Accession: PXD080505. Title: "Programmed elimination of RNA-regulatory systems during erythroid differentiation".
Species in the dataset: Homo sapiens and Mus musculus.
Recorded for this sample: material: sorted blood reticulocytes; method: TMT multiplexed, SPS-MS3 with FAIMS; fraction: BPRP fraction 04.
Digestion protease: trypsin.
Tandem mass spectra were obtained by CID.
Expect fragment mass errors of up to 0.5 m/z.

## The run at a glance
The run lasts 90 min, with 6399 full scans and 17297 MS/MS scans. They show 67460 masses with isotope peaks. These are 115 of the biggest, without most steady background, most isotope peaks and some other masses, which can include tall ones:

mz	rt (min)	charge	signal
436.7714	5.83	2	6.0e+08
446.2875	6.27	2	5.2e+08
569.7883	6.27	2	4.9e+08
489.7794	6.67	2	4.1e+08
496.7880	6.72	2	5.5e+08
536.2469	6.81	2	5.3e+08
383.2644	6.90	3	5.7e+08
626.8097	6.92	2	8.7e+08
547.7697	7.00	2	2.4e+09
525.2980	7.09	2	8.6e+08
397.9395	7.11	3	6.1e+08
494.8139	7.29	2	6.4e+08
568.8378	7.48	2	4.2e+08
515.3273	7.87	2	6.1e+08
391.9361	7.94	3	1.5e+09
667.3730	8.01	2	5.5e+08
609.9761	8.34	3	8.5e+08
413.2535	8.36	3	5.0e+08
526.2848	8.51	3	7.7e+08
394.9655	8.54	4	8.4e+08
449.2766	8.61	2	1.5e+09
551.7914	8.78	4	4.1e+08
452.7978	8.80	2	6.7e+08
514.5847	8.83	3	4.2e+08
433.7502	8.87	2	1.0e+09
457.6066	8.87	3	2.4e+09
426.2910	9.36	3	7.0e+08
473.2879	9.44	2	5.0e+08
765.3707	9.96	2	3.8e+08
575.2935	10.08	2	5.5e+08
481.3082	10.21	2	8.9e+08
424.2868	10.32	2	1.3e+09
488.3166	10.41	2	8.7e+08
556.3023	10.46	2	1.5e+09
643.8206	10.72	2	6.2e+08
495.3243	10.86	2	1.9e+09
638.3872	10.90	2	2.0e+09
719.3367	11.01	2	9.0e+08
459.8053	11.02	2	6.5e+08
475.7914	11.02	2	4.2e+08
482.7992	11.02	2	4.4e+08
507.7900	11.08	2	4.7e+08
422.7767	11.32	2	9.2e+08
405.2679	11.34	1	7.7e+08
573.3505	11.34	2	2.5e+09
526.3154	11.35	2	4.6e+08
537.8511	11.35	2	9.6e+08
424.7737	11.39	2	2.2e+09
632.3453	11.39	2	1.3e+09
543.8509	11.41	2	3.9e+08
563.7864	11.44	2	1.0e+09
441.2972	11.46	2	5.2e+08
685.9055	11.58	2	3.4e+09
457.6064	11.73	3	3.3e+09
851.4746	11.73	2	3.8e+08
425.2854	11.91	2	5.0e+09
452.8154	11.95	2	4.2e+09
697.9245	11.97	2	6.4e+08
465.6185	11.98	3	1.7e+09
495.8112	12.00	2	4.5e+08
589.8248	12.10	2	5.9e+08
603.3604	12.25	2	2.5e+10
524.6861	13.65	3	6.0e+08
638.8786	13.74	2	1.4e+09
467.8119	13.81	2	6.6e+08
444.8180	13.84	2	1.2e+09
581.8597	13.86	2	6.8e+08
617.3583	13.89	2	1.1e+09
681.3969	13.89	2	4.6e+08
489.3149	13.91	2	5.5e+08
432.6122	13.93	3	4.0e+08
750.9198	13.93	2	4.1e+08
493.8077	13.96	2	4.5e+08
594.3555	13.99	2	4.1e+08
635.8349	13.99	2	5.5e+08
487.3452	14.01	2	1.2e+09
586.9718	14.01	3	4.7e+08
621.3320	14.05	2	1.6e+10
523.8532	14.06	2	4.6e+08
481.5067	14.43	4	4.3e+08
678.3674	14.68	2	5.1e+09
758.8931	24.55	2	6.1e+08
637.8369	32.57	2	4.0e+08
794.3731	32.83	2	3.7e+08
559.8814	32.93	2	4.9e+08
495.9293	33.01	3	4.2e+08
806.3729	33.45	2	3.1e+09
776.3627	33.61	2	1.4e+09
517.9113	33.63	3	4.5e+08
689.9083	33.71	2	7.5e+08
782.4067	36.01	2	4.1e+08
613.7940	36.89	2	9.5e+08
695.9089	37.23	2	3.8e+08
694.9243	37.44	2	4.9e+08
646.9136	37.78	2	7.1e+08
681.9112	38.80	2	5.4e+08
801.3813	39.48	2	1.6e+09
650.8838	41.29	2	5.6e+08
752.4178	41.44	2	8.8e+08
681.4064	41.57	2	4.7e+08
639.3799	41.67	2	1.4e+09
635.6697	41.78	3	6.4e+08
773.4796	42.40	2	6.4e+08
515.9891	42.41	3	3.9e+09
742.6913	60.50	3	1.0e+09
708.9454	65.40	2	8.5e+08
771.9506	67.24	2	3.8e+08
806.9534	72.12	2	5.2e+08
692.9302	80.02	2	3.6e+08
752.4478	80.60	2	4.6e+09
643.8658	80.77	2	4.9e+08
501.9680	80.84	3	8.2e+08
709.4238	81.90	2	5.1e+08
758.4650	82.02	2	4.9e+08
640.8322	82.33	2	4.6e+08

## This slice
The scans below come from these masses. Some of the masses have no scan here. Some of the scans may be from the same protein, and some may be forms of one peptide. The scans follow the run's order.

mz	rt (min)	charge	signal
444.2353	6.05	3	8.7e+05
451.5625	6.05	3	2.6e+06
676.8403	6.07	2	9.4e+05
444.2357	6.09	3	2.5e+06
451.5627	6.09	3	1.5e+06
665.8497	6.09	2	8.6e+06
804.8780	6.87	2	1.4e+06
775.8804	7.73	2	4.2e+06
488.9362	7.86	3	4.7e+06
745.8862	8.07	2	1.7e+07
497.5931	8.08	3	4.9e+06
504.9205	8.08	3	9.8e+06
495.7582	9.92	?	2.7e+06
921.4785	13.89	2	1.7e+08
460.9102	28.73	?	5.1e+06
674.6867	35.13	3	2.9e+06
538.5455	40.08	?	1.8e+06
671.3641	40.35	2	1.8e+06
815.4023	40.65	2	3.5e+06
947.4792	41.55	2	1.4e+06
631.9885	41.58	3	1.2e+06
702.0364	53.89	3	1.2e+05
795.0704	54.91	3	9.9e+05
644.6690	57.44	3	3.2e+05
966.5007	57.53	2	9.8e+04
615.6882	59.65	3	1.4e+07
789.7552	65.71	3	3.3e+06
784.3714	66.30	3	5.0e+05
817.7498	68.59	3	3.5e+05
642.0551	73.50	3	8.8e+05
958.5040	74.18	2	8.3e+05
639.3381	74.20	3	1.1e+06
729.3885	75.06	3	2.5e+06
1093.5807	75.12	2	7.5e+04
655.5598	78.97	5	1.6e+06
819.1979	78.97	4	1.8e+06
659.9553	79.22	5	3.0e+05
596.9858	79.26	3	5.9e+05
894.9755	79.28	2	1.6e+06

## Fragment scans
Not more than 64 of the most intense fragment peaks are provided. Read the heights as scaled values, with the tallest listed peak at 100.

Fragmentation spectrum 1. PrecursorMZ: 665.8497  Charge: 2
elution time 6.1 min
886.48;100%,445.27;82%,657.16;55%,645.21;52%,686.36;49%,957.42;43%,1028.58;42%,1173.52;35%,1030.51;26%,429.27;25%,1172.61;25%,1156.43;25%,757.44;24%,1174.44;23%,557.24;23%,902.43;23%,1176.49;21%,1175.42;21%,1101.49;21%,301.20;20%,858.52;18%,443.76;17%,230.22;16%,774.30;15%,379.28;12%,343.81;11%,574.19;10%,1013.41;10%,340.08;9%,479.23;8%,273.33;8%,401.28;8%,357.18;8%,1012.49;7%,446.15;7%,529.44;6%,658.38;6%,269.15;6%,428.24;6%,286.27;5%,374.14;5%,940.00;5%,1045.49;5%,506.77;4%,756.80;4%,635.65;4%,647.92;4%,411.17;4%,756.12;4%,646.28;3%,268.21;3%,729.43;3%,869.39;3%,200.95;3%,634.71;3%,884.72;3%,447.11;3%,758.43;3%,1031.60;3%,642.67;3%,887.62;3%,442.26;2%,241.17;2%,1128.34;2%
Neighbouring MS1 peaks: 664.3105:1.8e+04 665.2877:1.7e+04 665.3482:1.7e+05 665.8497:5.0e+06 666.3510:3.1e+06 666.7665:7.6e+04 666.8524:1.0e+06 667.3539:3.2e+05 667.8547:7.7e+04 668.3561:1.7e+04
Putative IDs:
- (tmt)-AQQEAEAAQR [99%]
Source protein: Tubulin-folding cofactor B (Tbcb, Q9D1E6)
Peak identities: 886.48 b6; 445.27 y4; 657.16 precursor-H2O++; 645.21 y6; 686.36 b4; 957.42 b7; 1028.58 b8; 1030.51 y9; 429.27 b2; 1156.43 b9; 757.44 b5; 557.24 b3 or y5-NH3; 902.43 y8; 301.20 b1; 774.30 y7; 574.19 y5; 1013.41 y9-NH3; 273.33 a1; 401.28 a2; 357.18 y3-NH3; 1012.49 y9-H2O; 446.15 y4 isotope; 529.44 a3; 428.24 y4-NH3; 374.14 y3; 411.17 b2-H2O; 646.28 y6 isotope; 729.43 a5; 869.39 b6-NH3; 758.43 b5 isotope; 1031.60 y9 isotope; 887.62 b6 isotope

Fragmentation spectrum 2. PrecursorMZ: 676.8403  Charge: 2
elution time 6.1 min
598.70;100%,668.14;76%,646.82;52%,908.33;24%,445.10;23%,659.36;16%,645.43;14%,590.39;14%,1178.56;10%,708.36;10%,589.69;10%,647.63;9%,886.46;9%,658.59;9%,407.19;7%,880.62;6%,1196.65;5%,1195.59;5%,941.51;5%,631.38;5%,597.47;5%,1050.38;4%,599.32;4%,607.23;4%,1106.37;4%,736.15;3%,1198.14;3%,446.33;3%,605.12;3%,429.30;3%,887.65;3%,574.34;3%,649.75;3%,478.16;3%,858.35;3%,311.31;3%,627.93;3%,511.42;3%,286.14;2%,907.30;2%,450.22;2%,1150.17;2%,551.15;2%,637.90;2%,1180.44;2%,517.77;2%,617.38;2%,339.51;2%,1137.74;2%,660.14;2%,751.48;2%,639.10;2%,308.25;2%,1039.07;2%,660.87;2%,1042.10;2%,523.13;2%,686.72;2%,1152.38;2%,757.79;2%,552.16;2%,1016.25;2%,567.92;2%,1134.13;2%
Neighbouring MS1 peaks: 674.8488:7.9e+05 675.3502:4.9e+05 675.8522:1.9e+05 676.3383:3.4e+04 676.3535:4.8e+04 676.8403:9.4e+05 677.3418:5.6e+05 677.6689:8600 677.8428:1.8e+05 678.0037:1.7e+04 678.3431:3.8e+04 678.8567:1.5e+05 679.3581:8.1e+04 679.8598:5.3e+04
Relative to scan 1, the neutral mass is about 21.98 Da heavier. The peaks in common include that scan's b2, y4, y5 and y6. Moved by the same mass: scan 1's b4 to 708.36, b6 to 908.33, b8 to 1050.38, b9 to 1178.56.
Putative IDs:
- (tmt)-AQQEAEAAQR and a sodium ion in place of a proton (+21.982 Da), position not fixed by the fragments [90%]
Source protein: Tubulin-folding cofactor B (Tbcb, Q9D1E6)
Peak identities: 668.14 precursor-H2O++; 908.33 b6; 445.10 y4; 645.43 y6; 1178.56 b9; 708.36 b4; 1050.38 b8; 429.30 b2; 574.34 y5; 286.14 y2-NH3; 907.30 y8-NH3

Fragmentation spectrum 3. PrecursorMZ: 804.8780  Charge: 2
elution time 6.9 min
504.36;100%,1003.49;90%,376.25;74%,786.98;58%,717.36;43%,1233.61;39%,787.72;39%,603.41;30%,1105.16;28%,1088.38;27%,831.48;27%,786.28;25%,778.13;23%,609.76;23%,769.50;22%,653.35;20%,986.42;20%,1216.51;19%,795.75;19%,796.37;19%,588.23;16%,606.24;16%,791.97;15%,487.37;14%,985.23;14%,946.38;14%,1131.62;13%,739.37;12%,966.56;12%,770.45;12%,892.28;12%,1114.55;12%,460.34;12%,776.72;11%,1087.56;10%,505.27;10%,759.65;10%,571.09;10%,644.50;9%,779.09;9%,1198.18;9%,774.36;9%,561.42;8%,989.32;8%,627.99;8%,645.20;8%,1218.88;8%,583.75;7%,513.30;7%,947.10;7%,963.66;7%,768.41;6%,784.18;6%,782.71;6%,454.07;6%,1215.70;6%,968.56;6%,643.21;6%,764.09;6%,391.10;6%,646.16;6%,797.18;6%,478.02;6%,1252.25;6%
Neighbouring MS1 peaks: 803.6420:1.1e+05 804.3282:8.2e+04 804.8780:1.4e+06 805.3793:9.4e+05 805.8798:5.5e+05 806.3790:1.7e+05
Putative IDs:
- MGDSSQGDNNVQK(tmt) [99%]
Source protein: Ubiquitin-protein ligase E3A (Ube3a, O08759)
Peak identities: 504.36 y2; 1003.49 y7; 376.25 y1; 717.36 y4; 1233.61 b12; 603.41 y3; 1088.38 b11-NH3; 831.48 y5; 778.13 b8; 609.76 y9++; 653.35 y10++; 1216.51 b12-NH3; 795.75 precursor-H2O++; 588.23 b6-H2O; 606.24 b6; 487.37 y2-NH3; 946.38 y6; 1131.62 y8; 739.37 y12++; 892.28 b9; 1114.55 y8-NH3; 505.27 y2 isotope; 779.09 b8 isotope; 989.32 b10-NH3; 645.20 b7-H2O; 391.10 b4; 478.02 b5

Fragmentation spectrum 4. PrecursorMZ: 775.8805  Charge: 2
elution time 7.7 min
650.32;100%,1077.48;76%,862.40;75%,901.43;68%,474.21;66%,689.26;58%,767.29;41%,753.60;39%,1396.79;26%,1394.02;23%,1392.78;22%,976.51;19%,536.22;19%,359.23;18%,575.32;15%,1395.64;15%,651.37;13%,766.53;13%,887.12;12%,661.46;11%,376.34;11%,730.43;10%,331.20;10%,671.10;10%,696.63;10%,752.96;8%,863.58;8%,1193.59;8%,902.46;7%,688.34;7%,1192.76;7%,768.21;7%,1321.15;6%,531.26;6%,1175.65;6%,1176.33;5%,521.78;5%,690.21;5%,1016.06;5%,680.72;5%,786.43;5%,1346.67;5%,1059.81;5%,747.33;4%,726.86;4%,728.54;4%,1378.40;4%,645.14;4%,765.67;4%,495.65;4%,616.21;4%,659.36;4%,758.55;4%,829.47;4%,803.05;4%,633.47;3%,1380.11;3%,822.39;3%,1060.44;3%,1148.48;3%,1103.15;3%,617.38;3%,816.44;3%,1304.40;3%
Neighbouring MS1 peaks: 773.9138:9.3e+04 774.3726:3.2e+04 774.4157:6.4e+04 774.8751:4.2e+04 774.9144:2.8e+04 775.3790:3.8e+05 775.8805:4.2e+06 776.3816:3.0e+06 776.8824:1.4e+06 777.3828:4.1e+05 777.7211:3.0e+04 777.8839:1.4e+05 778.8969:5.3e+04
Putative IDs:
- (tmt)-EDTNPDNC(cam)K(tmt) [99%]
Source protein: DDB1- and CUL4-associated factor 12 (Dcaf12, Q8BGZ3)
Peak identities: 650.32 y3; 1077.48 y7; 862.40 y5; 901.43 b6; 474.21 b2; 689.26 b4; 767.29 precursor-H2O++; 976.51 y6; 536.22 y2; 359.23 b1; 575.32 b3; 651.37 y3 isotope; 376.34 y1; 331.20 a1; 863.58 y5 isotope; 902.46 b6 isotope; 690.21 b4 isotope; 786.43 b5; 747.33 y4-H2O; 1060.44 y7-NH3

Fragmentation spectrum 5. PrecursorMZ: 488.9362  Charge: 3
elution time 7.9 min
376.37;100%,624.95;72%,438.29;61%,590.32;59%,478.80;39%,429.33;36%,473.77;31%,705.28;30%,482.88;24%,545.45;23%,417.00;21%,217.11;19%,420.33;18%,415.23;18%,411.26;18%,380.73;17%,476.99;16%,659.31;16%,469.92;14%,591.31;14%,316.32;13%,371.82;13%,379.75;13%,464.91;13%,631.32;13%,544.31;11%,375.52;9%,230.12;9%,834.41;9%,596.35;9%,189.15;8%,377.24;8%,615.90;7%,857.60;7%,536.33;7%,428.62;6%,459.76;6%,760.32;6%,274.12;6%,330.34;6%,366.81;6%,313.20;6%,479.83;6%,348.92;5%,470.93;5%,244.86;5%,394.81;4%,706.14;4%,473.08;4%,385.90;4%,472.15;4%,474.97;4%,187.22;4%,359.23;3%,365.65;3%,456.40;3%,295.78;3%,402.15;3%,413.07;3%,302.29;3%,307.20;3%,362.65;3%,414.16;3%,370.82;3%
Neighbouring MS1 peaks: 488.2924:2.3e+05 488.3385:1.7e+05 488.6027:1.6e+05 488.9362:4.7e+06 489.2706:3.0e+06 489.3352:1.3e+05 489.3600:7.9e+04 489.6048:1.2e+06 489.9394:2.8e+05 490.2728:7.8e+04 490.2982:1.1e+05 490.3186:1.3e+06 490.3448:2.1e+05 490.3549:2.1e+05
Putative IDs:
- SEGK(tmt)EDVDK(tmt) [99%]
Source protein: Heat shock 70 kDa protein 4L (Hspa4l, P48722)
Peak identities: 376.37 y1; 624.95 y7++; 438.29 b6++; 590.32 y3; 478.80 b7-H2O++; 429.33 b6-H2O++; 705.28 y4; 482.88 precursor-H2O+++; 545.45 b8++; 217.11 b2; 380.73 b5++; 591.31 y3 isotope; 316.32 b4++; 371.82 b5-H2O++; 631.32 b4; 834.41 y5; 596.35 y6++; 377.24 y1 isotope; 760.32 b5; 274.12 b3; 706.14 y4 isotope; 359.23 y1-NH3

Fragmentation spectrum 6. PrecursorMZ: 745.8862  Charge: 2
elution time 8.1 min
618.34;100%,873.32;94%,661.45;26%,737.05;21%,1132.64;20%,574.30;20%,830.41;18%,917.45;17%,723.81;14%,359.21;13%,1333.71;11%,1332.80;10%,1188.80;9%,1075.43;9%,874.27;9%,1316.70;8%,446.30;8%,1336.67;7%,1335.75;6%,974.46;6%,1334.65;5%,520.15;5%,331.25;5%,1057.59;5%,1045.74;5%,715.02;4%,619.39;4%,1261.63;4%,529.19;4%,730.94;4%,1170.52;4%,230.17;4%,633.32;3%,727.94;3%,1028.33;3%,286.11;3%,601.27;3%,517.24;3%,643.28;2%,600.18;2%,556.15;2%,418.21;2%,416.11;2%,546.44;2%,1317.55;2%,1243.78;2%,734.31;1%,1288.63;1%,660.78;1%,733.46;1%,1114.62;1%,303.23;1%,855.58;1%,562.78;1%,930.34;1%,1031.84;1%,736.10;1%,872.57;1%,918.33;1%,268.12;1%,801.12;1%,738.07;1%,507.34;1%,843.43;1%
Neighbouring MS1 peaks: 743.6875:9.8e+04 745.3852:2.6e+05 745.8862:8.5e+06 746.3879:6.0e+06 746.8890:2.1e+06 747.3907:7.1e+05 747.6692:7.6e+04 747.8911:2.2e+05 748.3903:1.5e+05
Putative IDs:
- (tmt)-ESQSPDTTIQR [99%]
Source protein: Transportin-1 (Tnpo1, Q8BFY9)
Peak identities: 618.34 y5; 873.32 b6; 661.45 b4; 737.05 precursor-H2O++; 1132.64 y10; 574.30 b3; 830.41 y7; 917.45 y8; 359.21 b1; 1188.80 b9; 1075.43 b8; 874.27 b6 isotope; 1316.70 b10; 446.30 b2; 974.46 b7; 331.25 a1; 1057.59 b8-H2O; 619.39 y5 isotope; 1170.52 b9-H2O; 633.32 a4; 286.11 y2-NH3; 601.27 y5-NH3; 517.24 y4; 643.28 b4-H2O; 556.15 b3-H2O; 418.21 a2; 1317.55 b10 isotope; 918.33 y8 isotope

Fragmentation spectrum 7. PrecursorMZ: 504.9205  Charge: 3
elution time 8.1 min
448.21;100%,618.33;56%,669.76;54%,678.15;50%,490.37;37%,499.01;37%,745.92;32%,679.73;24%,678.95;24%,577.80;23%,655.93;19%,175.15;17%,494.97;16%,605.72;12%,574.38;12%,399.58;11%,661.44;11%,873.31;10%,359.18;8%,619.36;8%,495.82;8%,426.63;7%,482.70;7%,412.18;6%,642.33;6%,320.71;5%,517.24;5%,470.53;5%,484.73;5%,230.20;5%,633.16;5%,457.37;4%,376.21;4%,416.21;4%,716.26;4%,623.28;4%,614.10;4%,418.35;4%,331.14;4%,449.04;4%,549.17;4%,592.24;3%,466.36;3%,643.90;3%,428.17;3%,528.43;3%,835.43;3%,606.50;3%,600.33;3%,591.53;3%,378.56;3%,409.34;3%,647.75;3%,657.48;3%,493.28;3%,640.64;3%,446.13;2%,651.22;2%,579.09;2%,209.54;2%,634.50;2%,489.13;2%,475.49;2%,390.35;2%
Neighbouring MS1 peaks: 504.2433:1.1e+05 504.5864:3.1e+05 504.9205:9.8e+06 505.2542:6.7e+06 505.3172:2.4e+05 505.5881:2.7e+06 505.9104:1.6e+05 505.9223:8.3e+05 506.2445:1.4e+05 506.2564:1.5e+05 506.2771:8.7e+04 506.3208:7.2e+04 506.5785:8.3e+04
Putative IDs: unassigned

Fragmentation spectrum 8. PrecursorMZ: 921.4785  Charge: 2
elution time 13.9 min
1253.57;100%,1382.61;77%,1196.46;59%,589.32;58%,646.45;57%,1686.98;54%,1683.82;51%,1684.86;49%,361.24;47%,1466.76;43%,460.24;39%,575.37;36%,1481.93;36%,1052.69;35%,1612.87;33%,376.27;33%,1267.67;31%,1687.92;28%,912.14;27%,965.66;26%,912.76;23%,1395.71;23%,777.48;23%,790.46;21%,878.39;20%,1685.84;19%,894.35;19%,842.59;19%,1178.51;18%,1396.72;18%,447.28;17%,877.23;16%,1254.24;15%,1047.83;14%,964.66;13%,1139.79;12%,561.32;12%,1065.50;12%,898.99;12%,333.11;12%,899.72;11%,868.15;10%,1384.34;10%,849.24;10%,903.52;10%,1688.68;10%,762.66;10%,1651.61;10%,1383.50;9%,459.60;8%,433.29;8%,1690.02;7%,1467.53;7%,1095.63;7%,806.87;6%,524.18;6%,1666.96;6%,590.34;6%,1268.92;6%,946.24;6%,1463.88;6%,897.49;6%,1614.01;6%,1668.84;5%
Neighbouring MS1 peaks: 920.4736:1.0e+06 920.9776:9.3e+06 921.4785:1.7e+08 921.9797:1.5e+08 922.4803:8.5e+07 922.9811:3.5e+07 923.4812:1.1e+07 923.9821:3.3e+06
Putative IDs:
- (tmt)-MVEGGSSSTMAQAK(tmt) [99%]
Source protein: Uroporphyrinogen decarboxylase (Urod, P70697)
Peak identities: 1253.57 y11; 1382.61 y12; 1196.46 y10 or b10; 589.32 b3; 646.45 y4 or b4; 361.24 b1; 1466.76 b13; 460.24 b2; 575.37 y3; 1481.93 y13; 1052.69 y8; 376.27 y1; 1267.67 b11; 965.66 y7; 912.76 precursor-H2O++; 1395.71 b12; 777.48 y5; 790.46 b6; 878.39 y6; 1178.51 b10-H2O or y10-H2O; 1396.72 b12 isotope; 447.28 y2; 877.23 b7; 964.66 b8; 1139.79 y9; 561.32 a3; 1065.50 b9; 333.11 a1; 1383.50 y12 isotope; 590.34 b3 isotope; 946.24 b8-H2O; 1463.88 y13-H2O

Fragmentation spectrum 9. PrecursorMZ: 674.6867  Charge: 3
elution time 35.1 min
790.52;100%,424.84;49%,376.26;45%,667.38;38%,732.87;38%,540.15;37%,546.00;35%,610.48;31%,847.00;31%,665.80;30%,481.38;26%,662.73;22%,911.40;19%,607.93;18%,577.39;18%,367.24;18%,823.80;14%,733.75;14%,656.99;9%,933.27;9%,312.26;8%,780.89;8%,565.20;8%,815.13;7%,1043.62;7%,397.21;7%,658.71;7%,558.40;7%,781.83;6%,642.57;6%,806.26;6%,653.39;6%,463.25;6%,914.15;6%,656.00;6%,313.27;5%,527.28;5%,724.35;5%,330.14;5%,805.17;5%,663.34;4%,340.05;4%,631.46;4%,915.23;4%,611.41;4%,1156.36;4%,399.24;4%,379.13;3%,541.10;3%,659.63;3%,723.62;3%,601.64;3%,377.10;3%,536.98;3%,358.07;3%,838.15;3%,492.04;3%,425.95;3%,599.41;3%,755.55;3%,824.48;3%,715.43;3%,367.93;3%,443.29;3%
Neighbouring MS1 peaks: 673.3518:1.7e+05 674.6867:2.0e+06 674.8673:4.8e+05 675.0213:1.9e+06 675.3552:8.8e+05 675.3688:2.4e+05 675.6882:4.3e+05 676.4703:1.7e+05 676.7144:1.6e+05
Putative IDs:
- EAELDMNEELDK(tmt)K(tmt) [99%]
Source protein: Platelet-activating factor acetylhydrolase IB subunit beta (Pafah1b1, P63005)
Peak identities: 790.52 y9++; 424.84 y3++; 376.26 y1; 667.38 y7++; 732.87 y8++; 540.15 b5-H2O; 546.00 y5++; 610.48 y6++; 847.00 y10++; 481.38 y4++; 911.40 y11++; 367.24 y2++; 823.80 b12++; 312.26 b3-H2O; 558.40 b5; 330.14 b3; 541.10 b5-H2O isotope; 377.10 y1 isotope; 443.29 b4

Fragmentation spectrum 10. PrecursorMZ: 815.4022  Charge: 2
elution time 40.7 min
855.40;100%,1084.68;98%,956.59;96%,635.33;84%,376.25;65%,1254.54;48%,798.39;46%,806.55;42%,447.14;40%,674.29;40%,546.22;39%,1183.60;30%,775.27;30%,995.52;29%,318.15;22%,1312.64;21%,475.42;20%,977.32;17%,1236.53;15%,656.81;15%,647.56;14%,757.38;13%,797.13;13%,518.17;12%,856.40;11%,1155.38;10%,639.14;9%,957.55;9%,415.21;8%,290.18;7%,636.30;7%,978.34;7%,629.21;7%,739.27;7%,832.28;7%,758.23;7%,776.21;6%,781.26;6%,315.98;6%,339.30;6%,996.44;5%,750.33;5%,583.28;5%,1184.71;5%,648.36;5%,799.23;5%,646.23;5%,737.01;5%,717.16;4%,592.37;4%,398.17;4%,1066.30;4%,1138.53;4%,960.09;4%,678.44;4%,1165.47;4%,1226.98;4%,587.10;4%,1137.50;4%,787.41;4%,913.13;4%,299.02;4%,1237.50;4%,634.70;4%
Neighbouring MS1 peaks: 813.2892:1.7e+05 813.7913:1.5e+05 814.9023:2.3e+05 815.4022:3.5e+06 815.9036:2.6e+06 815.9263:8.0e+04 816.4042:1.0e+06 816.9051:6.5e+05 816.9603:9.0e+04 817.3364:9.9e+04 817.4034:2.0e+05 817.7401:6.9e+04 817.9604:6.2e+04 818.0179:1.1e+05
Putative IDs:
- MWEVQTGYC(cam)VK(tmt) [99%]
Source protein: Platelet-activating factor acetylhydrolase IB subunit beta (Pafah1b1, P63005)
Peak identities: 855.40 y5; 1084.68 y7; 956.59 y6; 635.33 y3; 376.25 y1; 1254.54 b10; 798.39 y4; 806.55 precursor-H2O++; 447.14 b3; 674.29 b5; 546.22 b4; 1183.60 y8; 775.27 b6; 995.52 b8; 318.15 b2; 1312.64 y9; 475.42 y2; 977.32 b8-H2O; 1236.53 b10-H2O; 656.81 y9++; 757.38 b6-H2O; 518.17 a4; 856.40 y5 isotope; 1155.38 b9; 957.55 y6 isotope; 290.18 a2; 636.30 y3 isotope; 832.28 b7; 776.21 b6 isotope; 996.44 b8 isotope; 1184.71 y8 isotope; 799.23 y4 isotope; 592.37 y8++; 1138.53 b9-NH3; 1137.50 b9-H2O

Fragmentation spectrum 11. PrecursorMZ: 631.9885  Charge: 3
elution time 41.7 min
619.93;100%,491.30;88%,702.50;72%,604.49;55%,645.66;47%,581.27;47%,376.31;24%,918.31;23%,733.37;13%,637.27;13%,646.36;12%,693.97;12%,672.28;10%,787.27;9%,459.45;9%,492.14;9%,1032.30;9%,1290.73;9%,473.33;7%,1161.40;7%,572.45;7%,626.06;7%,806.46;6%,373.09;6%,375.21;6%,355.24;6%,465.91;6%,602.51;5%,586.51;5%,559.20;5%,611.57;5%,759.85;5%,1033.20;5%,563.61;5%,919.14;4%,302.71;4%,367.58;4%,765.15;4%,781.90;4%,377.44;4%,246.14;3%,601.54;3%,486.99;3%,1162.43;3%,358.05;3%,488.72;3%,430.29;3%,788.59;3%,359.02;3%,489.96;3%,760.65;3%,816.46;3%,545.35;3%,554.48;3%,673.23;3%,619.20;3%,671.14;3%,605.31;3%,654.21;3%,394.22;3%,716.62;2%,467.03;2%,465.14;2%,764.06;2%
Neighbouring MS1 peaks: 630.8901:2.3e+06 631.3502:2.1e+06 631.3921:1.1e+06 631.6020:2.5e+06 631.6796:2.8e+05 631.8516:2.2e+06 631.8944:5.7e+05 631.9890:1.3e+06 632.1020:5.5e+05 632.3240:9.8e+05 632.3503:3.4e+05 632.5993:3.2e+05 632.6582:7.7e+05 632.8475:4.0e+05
Putative IDs:
- (tmt)-EAELDMNEELDK(tmt) [99%]
Source protein: Platelet-activating factor acetylhydrolase IB subunit beta (Pafah1b1, P63005)
Peak identities: 491.30 y2; 702.50 b10++; 604.49 y3; 645.66 b9++; 581.27 b8++; 376.31 y1; 918.31 b6; 733.37 y4; 637.27 b9-H2O++ or b9-NH3++; 672.28 b4; 787.27 b5; 459.45 b6++; 492.14 y2 isotope; 1032.30 b7; 1290.73 b9; 1161.40 b8; 559.20 b3; 1033.20 b7 isotope; 919.14 b6 isotope; 377.44 y1 isotope; 1162.43 b8 isotope; 488.72 y6++; 430.29 b2; 554.48 y7++; 673.23 b4 isotope; 605.31 y3 isotope; 654.21 b4-H2O

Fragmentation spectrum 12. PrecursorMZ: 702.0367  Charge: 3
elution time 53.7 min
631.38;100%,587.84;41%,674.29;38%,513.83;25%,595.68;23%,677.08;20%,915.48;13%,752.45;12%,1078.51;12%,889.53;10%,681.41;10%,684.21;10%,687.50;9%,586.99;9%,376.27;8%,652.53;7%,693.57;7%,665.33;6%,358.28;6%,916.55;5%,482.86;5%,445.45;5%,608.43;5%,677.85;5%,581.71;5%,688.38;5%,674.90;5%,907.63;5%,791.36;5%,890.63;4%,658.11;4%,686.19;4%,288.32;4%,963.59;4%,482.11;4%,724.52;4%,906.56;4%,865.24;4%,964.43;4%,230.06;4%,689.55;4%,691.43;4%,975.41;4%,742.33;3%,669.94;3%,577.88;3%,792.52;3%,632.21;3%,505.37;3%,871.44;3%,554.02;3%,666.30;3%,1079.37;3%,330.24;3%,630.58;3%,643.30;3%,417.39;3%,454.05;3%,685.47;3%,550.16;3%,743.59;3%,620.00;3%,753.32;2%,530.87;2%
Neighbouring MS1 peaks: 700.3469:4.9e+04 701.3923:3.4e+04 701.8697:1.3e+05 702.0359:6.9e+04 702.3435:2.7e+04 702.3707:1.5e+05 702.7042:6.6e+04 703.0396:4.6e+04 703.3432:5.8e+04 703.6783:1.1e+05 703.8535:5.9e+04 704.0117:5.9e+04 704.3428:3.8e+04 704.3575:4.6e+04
Putative IDs:
- (tmt)-VALAGTFHYYSC(cam)EK(tmt) [99%]
Source protein: Sterol-4-alpha-carboxylate 3-dehydrogenase, decarboxylating (Nsdhl, Q9R1J0)
Peak identities: 513.83 b8++; 595.68 b9++; 677.08 b10++; 915.48 y5; 752.45 y4; 1078.51 y6; 889.53 b7; 376.27 y1; 665.33 y3; 358.28 y1-H2O; 916.55 y5 isotope; 608.43 y7++; 890.63 b7 isotope; 505.37 y2; 666.30 y3 isotope; 1079.37 y6 isotope; 753.32 y4 isotope

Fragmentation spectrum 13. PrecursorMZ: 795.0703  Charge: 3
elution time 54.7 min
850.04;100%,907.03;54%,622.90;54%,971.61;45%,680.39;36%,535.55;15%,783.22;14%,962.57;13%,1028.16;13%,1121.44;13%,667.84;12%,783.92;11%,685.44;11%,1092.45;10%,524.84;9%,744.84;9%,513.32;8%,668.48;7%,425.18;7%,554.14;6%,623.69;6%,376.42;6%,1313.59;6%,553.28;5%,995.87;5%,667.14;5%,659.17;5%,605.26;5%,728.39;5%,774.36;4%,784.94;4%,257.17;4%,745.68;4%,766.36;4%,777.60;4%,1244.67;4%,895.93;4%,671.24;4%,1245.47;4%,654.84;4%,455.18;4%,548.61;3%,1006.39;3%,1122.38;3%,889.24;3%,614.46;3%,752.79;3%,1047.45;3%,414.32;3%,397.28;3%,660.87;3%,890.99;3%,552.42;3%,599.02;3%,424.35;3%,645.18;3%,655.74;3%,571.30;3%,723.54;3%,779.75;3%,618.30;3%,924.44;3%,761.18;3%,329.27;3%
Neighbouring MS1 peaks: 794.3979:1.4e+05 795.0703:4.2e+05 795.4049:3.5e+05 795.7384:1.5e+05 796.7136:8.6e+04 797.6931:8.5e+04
Putative IDs:
- QAEIENPLEDPVTGDYVHK(tmt) [99%]
Source protein: V-type proton ATPase 116 kDa subunit a 1 (Atp6v0a1, Q9Z1G4)
Peak identities: 850.04 y13++; 907.03 y14++; 622.90 y9++; 971.61 y15++; 680.39 y10++; 962.57 y15-H2O++; 1028.16 y16++; 685.44 b6; 1092.45 y17++; 524.84 y7++; 744.84 y11++; 376.42 y1; 553.28 b5-H2O; 1244.67 y9; 1245.47 y9 isotope; 424.35 b4-H2O; 571.30 b5; 329.27 b3

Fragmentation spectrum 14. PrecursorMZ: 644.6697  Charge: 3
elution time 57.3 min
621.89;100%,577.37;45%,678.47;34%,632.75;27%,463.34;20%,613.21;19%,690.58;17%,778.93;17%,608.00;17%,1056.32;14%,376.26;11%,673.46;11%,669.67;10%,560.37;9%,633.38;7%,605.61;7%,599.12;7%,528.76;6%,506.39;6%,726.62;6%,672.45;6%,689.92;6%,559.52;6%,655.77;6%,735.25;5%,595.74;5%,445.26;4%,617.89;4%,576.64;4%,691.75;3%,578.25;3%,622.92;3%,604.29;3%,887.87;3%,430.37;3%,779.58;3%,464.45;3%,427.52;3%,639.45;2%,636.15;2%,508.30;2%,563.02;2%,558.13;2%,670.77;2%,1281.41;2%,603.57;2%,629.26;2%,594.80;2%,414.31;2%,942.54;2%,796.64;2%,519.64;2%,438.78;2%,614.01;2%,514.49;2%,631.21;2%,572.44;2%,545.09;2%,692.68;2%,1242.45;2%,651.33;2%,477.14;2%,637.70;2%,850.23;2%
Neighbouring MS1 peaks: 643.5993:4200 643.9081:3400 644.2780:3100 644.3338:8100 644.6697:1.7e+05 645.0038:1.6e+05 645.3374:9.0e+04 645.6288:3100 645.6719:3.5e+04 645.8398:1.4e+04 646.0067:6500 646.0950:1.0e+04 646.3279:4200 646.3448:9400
Putative IDs:
- (tmt)-YISDSM(ox)NWLNSK(tmt) [99%]
Source protein: Heat shock 70 kDa protein 4L (Hspa4l, P48722)
Peak identities: 621.89 b8++; 577.37 y3; 678.47 b9++; 463.34 y2; 613.21 y8++ or b8-H2O++; 690.58 y4; 778.93 b11++; 376.26 y1; 673.46 y4-NH3; 560.37 y3-NH3 or y7-H2O++; 528.76 b7++; 506.39 b2; 672.45 y4-H2O; 445.26 y2-H2O; 691.75 y4 isotope; 578.25 y3 isotope; 464.45 y2 isotope; 942.54 b6

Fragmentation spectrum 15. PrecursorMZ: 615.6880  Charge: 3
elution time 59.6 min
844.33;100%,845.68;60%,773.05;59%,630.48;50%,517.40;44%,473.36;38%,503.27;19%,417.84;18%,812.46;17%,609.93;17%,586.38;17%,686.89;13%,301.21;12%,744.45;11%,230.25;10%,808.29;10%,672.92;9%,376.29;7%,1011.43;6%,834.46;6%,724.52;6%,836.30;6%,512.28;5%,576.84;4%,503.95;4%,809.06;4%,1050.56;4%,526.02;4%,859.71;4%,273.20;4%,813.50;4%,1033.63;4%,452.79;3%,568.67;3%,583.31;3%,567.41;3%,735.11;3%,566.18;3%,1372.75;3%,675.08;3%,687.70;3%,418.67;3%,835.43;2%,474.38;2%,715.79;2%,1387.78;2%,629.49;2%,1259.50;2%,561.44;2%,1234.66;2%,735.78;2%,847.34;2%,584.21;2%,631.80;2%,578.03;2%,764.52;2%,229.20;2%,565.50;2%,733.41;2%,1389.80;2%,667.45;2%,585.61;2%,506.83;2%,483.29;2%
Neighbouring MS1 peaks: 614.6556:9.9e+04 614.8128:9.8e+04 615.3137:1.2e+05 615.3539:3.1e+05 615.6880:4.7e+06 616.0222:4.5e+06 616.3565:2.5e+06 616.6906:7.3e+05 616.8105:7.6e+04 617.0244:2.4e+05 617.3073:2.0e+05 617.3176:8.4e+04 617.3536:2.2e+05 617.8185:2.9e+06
Putative IDs: none found

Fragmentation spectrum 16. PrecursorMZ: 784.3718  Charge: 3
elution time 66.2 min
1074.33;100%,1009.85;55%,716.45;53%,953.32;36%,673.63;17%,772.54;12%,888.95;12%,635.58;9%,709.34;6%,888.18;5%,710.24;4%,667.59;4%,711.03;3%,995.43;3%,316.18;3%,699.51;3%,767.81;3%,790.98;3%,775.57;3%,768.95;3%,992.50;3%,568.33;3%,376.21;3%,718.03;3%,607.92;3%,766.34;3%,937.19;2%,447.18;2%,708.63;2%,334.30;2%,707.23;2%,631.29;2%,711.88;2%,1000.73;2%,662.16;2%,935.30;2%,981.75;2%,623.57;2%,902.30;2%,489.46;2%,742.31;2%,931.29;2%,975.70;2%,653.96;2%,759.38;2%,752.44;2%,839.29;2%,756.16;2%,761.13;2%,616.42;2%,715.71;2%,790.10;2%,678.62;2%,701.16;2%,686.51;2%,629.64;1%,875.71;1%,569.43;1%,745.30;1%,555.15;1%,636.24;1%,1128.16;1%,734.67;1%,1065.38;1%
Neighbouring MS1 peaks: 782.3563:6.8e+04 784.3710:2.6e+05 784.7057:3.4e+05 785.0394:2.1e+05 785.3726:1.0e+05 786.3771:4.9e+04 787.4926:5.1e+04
Putative IDs:
- (tmt)-TGHC(cam)TAC(cam)LTGQYPVELEW [90%]
Source protein: Amidophosphoribosyltransferase (Ppat, Q8CIH9)
Peak identities: 1074.33 b17++; 1009.85 b16++; 953.32 b15++; 772.54 y6; 635.58 b10-H2O++; 316.18 y2-H2O; 447.18 y3; 935.30 y7

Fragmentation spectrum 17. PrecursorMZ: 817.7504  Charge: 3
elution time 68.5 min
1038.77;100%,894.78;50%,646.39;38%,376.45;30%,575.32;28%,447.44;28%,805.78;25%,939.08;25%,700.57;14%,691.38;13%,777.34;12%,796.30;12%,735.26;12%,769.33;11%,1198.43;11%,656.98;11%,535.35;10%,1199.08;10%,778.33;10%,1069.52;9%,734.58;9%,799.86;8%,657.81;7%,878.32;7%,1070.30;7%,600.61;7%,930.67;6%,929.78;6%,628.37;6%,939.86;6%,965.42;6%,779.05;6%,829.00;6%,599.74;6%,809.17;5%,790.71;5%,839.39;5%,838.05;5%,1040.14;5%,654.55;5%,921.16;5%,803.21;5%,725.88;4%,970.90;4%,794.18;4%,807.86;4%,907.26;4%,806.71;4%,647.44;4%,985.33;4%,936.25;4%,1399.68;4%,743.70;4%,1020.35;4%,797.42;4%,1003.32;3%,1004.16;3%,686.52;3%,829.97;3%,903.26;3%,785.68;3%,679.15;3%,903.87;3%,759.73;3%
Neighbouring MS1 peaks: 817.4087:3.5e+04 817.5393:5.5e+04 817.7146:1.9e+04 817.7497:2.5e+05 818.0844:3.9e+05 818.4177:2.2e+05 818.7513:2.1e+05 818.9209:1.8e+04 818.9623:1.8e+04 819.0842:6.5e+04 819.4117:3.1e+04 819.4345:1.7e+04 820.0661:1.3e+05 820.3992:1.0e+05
Relative to scan 8, this peptide measures about 609.29 Da heavier. Shared peaks include scan 8's y1, y2, y5, y6 and y7. Moved by the same mass: scan 8's b2 to 1069.52 (b7 here), b3 to 1198.43 (b8 here), b6 to 1399.68 (b11 here).
Putative IDs:
- (tmt)-TLMTYMVEGGSSSTMAQAK(tmt) [99%]
Source protein: Uroporphyrinogen decarboxylase (Urod, P70697)
Peak identities: 1038.77 b18++; 894.78 b15-H2O++; 646.39 y4; 376.45 y1; 575.32 y3 or b3; 447.44 y2; 939.08 y16++ or b16++; 700.57 b11++; 691.38 b11-H2O++; 777.34 y5; 735.26 b12-H2O++ or b12-NH3++; 1198.43 b8; 656.98 b10++; 535.35 b7++; 1069.52 b7; 878.32 y6; 965.42 y7; 839.39 b5; 838.05 b14++; 647.44 y4 isotope; 1399.68 b11

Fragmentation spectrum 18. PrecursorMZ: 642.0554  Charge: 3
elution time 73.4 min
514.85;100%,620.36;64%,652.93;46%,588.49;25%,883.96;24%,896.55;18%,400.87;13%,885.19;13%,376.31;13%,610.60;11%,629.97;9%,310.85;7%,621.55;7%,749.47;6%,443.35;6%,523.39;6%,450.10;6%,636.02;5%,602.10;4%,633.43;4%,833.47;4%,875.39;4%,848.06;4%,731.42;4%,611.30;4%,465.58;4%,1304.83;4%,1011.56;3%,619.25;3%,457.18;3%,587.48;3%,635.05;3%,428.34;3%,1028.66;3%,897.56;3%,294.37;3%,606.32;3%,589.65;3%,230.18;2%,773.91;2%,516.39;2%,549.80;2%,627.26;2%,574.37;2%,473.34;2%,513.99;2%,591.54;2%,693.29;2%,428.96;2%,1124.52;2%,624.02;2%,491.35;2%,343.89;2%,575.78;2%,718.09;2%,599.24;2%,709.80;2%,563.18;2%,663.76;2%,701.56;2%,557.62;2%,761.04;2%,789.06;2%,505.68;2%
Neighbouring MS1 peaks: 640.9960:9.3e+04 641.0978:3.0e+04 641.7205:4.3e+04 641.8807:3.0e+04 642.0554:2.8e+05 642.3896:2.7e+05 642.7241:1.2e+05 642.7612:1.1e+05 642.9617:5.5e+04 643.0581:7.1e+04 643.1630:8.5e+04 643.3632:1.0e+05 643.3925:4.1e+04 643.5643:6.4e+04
Putative IDs:
- (tmt)-K(tmt)VNIDFEPFK(tmt) [99%]
Source protein: Eukaryotic peptide chain release factor subunit 1 (Etf1, Q8BWY3)
Peak identities: 514.85 b5++; 620.36 y3; 652.93 b7++; 588.49 b6++; 896.55 y5; 400.87 b3++; 376.31 y1; 310.85 y3++; 621.55 y3 isotope; 749.47 y4; 523.39 y2; 731.42 y4-H2O; 1304.83 b7; 1011.56 y6; 587.48 b1; 1028.66 b5; 897.56 y5 isotope; 294.37 b1++

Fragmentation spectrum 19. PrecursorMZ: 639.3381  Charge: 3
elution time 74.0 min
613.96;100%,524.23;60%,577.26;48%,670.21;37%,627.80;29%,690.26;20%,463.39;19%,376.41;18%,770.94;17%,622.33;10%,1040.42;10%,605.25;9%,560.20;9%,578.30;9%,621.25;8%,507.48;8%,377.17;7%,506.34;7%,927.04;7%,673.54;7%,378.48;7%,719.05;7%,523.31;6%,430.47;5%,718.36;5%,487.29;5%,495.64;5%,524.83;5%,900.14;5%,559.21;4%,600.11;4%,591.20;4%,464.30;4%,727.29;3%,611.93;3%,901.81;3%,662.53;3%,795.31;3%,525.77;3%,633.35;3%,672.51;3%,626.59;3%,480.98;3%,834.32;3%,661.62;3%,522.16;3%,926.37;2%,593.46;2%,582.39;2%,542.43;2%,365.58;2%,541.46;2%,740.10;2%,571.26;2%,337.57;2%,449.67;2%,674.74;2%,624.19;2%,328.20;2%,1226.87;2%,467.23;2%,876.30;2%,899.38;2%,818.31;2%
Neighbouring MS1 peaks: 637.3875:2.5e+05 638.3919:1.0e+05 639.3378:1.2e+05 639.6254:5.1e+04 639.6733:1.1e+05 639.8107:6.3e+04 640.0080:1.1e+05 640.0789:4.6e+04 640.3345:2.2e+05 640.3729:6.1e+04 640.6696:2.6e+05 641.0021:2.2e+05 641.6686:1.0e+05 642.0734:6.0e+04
Relative to scan 14, this peptide measures about 15.99 Da lighter. Shared peaks include that scan's b2, y1, y2 and y3. Moved by the same mass, divided by the ion's charge: that scan's b6 to 926.37, b8++ to 613.96, b9++ to 670.21, b11++ to 770.94.
Putative IDs:
- (tmt)-YISDSMNWLNSK(tmt) [99%]
Source protein: Heat shock 70 kDa protein 4L (Hspa4l, P48722)
Peak identities: 613.96 b8++; 577.26 y3; 670.21 b9++; 690.26 y4 or b4-H2O; 463.39 y2; 376.41 y1; 770.94 b11++; 1040.42 b7; 605.25 y8++ or b8-H2O++; 560.20 y3-NH3; 578.30 y3 isotope; 506.34 b2; 464.30 y2 isotope; 727.29 b10++; 662.53 y9++; 795.31 b5; 926.37 b6; 593.46 b3

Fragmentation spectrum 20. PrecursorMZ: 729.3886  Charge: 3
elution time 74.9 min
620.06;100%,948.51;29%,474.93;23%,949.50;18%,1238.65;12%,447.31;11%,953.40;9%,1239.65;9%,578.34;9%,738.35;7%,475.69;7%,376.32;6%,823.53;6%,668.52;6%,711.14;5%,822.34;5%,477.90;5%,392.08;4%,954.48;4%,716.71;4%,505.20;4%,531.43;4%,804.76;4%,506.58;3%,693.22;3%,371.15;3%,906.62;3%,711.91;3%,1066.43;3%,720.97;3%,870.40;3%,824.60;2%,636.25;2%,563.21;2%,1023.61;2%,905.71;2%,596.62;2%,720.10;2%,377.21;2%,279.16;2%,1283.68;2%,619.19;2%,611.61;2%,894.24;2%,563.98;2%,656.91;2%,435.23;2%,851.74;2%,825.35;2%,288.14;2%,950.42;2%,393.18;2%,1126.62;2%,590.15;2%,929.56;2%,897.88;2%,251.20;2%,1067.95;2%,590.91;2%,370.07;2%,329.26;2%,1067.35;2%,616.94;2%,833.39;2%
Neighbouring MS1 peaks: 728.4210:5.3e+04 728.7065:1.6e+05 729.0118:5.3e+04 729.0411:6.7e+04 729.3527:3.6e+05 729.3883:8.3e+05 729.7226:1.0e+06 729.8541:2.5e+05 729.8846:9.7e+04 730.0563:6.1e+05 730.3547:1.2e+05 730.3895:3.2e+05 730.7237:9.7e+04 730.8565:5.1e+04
Putative IDs:
- (tmt)-YTQQGFGNLPIC(cam)MAK(tmt) [99%]
Source protein: Monofunctional C1-tetrahydrofolate synthase, mitochondrial (Mthfd1l, Q3V3R1)
Peak identities: 620.06 b9++; 948.51 y6; 474.93 y6++; 949.50 y6 isotope; 1238.65 b9; 447.31 y2; 1239.65 b9 isotope; 578.34 y3; 738.35 y4; 376.32 y1; 668.52 b10++; 531.43 y7++; 870.40 b13++; 563.21 b8++; 377.21 y1 isotope

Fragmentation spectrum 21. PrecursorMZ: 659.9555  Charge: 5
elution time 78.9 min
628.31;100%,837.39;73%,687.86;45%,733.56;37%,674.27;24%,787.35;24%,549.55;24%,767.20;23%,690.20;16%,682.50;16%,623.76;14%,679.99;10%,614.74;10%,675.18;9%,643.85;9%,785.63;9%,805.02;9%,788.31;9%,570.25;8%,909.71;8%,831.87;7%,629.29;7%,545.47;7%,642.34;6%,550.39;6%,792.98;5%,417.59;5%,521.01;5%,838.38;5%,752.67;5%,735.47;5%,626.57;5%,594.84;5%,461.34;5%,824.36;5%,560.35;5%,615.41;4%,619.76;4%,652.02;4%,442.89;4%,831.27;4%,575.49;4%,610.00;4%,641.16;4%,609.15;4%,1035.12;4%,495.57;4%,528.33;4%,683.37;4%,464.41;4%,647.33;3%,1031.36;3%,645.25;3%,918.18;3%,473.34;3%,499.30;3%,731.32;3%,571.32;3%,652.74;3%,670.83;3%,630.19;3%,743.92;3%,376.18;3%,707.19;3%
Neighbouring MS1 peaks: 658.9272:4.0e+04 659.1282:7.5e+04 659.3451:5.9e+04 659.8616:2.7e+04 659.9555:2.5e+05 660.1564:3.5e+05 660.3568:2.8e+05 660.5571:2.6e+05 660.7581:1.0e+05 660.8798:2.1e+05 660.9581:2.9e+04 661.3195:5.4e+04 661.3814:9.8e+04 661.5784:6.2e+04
Putative IDs: unknown

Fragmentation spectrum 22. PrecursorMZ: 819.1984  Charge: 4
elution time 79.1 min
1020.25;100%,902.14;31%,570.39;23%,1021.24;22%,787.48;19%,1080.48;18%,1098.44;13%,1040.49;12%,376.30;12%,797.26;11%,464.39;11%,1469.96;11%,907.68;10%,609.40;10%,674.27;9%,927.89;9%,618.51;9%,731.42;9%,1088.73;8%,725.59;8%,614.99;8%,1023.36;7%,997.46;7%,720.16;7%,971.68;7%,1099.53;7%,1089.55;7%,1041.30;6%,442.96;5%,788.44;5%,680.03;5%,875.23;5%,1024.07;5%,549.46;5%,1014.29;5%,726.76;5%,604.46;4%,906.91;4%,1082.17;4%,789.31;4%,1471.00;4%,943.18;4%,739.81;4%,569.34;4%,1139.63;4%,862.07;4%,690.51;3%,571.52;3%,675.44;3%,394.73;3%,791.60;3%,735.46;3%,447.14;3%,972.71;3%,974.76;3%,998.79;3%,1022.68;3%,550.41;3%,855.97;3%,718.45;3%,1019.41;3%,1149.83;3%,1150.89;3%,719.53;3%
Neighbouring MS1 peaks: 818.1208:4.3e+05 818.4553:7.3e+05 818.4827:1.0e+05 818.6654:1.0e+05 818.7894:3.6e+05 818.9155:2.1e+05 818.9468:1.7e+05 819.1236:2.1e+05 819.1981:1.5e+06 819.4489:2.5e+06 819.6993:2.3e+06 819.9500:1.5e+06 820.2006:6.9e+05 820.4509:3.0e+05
Putative IDs:
- (tmt)-ESVELPLTHPEYYEEMGIK(tmt)PPK(tmt) [99%]
Source protein: 26S proteasome regulatory subunit 4 (Psmc1, P62192)
Peak identities: 1020.25 y13++; 902.14 b19+++; 570.39 y3; 787.48 b5; 1098.44 b8; 1040.49 y5; 376.30 y1; 464.39 y4++; 609.40 b9-H2O++; 674.27 b4; 927.89 y4; 618.51 b9++; 731.42 b11++; 1088.73 y14++; 614.99 y7++; 997.46 b7; 971.68 y12++; 1099.53 b8 isotope; 1041.30 y5 isotope; 788.44 b5 isotope; 906.91 y11++; 571.52 y3 isotope; 675.44 b4 isotope; 1022.68 y5-H2O

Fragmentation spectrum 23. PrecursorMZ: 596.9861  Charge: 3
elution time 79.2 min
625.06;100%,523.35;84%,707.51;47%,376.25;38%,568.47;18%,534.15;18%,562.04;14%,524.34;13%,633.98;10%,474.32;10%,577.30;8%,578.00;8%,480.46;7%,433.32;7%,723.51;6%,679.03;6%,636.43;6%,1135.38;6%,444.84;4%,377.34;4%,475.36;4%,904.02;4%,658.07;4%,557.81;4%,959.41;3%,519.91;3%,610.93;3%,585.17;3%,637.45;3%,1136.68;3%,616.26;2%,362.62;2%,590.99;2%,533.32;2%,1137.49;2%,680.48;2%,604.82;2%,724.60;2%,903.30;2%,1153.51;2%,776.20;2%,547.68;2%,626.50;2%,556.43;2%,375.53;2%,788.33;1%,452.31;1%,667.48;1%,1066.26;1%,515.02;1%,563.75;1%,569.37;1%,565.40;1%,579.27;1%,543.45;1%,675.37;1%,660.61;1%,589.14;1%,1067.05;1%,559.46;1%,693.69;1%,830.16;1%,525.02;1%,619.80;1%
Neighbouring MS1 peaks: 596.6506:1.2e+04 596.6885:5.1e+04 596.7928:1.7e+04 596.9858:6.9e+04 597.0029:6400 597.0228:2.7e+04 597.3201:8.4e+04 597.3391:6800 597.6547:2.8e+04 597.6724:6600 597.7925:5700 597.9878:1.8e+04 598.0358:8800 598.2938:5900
Putative IDs:
- (tmt)-LMPGC(cam)DYSLFK(tmt) [99%]
Source protein: Eukaryotic translation initiation factor 4E (Eif4e, P63073)
Peak identities: 625.06 b9-H2O++; 523.35 y2; 707.51 b10++; 376.25 y1; 568.47 b8-H2O++; 534.15 b7++; 524.34 y2 isotope; 633.98 b9++; 474.32 b2; 577.30 b8++; 723.51 y4; 636.43 y3; 377.34 y1 isotope; 475.36 b2 isotope; 637.45 y3 isotope; 724.60 y4 isotope

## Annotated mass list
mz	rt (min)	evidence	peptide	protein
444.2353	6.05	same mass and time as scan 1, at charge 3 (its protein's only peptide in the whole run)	(tmt)-AQQEAEAAQR	Tbcb (rests on one peptide)
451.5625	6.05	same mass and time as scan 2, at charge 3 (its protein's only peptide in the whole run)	(tmt)-AQQEAEAAQR + a sodium ion in place of a proton (+21.982 Da) (site open)	Tbcb (rests on one peptide)
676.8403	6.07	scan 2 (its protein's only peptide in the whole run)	(tmt)-AQQEAEAAQR + a sodium ion in place of a proton (+21.982 Da) (site open)	Tbcb (rests on one peptide)
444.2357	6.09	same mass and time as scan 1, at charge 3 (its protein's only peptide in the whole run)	(tmt)-AQQEAEAAQR	Tbcb (rests on one peptide)
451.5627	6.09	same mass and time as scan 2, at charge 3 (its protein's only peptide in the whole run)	(tmt)-AQQEAEAAQR, carrying a sodium ion in place of a proton (+21.982 Da) at an undetermined site	Tbcb (rests on one peptide)
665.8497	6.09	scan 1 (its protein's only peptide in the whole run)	(tmt)-AQQEAEAAQR	Tbcb (rests on one peptide)
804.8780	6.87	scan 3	MGDSSQGDNNVQK(tmt)	Ube3a
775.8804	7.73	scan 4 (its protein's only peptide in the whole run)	(tmt)-EDTNPDNC(cam)K(tmt)	Dcaf12 (rests on one peptide)
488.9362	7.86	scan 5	SEGK(tmt)EDVDK(tmt)	Hspa4l
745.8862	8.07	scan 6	(tmt)-ESQSPDTTIQR	Tnpo1
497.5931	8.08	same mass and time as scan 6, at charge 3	(tmt)-ESQSPDTTIQR	Tnpo1
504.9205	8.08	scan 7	unknown	-
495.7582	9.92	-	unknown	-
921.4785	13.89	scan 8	(tmt)-MVEGGSSSTMAQAK(tmt)	Urod
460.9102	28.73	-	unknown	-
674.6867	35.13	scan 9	EAELDMNEELDK(tmt)K(tmt)	Pafah1b1
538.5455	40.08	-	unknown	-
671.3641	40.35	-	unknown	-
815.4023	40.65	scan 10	MWEVQTGYC(cam)VK(tmt)	Pafah1b1
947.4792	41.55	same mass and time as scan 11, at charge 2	(tmt)-EAELDMNEELDK(tmt)	Pafah1b1
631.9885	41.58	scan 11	(tmt)-EAELDMNEELDK(tmt)	Pafah1b1
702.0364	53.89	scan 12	(tmt)-VALAGTFHYYSC(cam)EK(tmt)	Nsdhl
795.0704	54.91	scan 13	QAEIENPLEDPVTGDYVHK(tmt)	Atp6v0a1
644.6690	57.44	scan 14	(tmt)-YISDSM(ox)NWLNSK(tmt)	Hspa4l
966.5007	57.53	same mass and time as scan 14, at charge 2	(tmt)-YISDSM(ox)NWLNSK(tmt)	Hspa4l
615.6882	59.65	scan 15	unknown	-
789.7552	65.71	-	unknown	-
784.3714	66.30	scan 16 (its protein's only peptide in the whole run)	(tmt)-TGHC(cam)TAC(cam)LTGQYPVELEW	Ppat (rests on one peptide)
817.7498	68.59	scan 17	(tmt)-TLMTYMVEGGSSSTMAQAK(tmt)	Urod
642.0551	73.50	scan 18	(tmt)-K(tmt)VNIDFEPFK(tmt)	Etf1
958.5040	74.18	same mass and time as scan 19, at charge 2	(tmt)-YISDSMNWLNSK(tmt)	Hspa4l
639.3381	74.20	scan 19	(tmt)-YISDSMNWLNSK(tmt)	Hspa4l
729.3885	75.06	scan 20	(tmt)-YTQQGFGNLPIC(cam)MAK(tmt)	Mthfd1l
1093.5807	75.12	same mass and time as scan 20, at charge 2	(tmt)-YTQQGFGNLPIC(cam)MAK(tmt)	Mthfd1l
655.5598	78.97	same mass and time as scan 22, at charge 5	(tmt)-ESVELPLTHPEYYEEMGIK(tmt)PPK(tmt)	Psmc1
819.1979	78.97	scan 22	(tmt)-ESVELPLTHPEYYEEMGIK(tmt)PPK(tmt)	Psmc1
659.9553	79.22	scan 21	unknown	-
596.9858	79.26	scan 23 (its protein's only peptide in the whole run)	(tmt)-LMPGC(cam)DYSLFK(tmt)	Eif4e (rests on one peptide)
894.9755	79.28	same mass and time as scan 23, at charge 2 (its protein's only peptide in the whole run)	(tmt)-LMPGC(cam)DYSLFK(tmt)	Eif4e (rests on one peptide)

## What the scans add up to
- Scans 5, 14 and 19: 2 peptides of Heat shock 70 kDa protein 4L (Hspa4l, P48722). These scans cover residues 519-527 and 740-751 of its 838 residues.
- Scans 8 and 17: 2 peptides of Uroporphyrinogen decarboxylase (Urod, P70697). These scans cover residues 160-178 of its 367 residues.
- Scans 9, 10 and 11: 3 peptides of Platelet-activating factor acetylhydrolase IB subunit beta (Pafah1b1, P63005). These scans cover residues 34-46 and 218-228 of its 410 residues.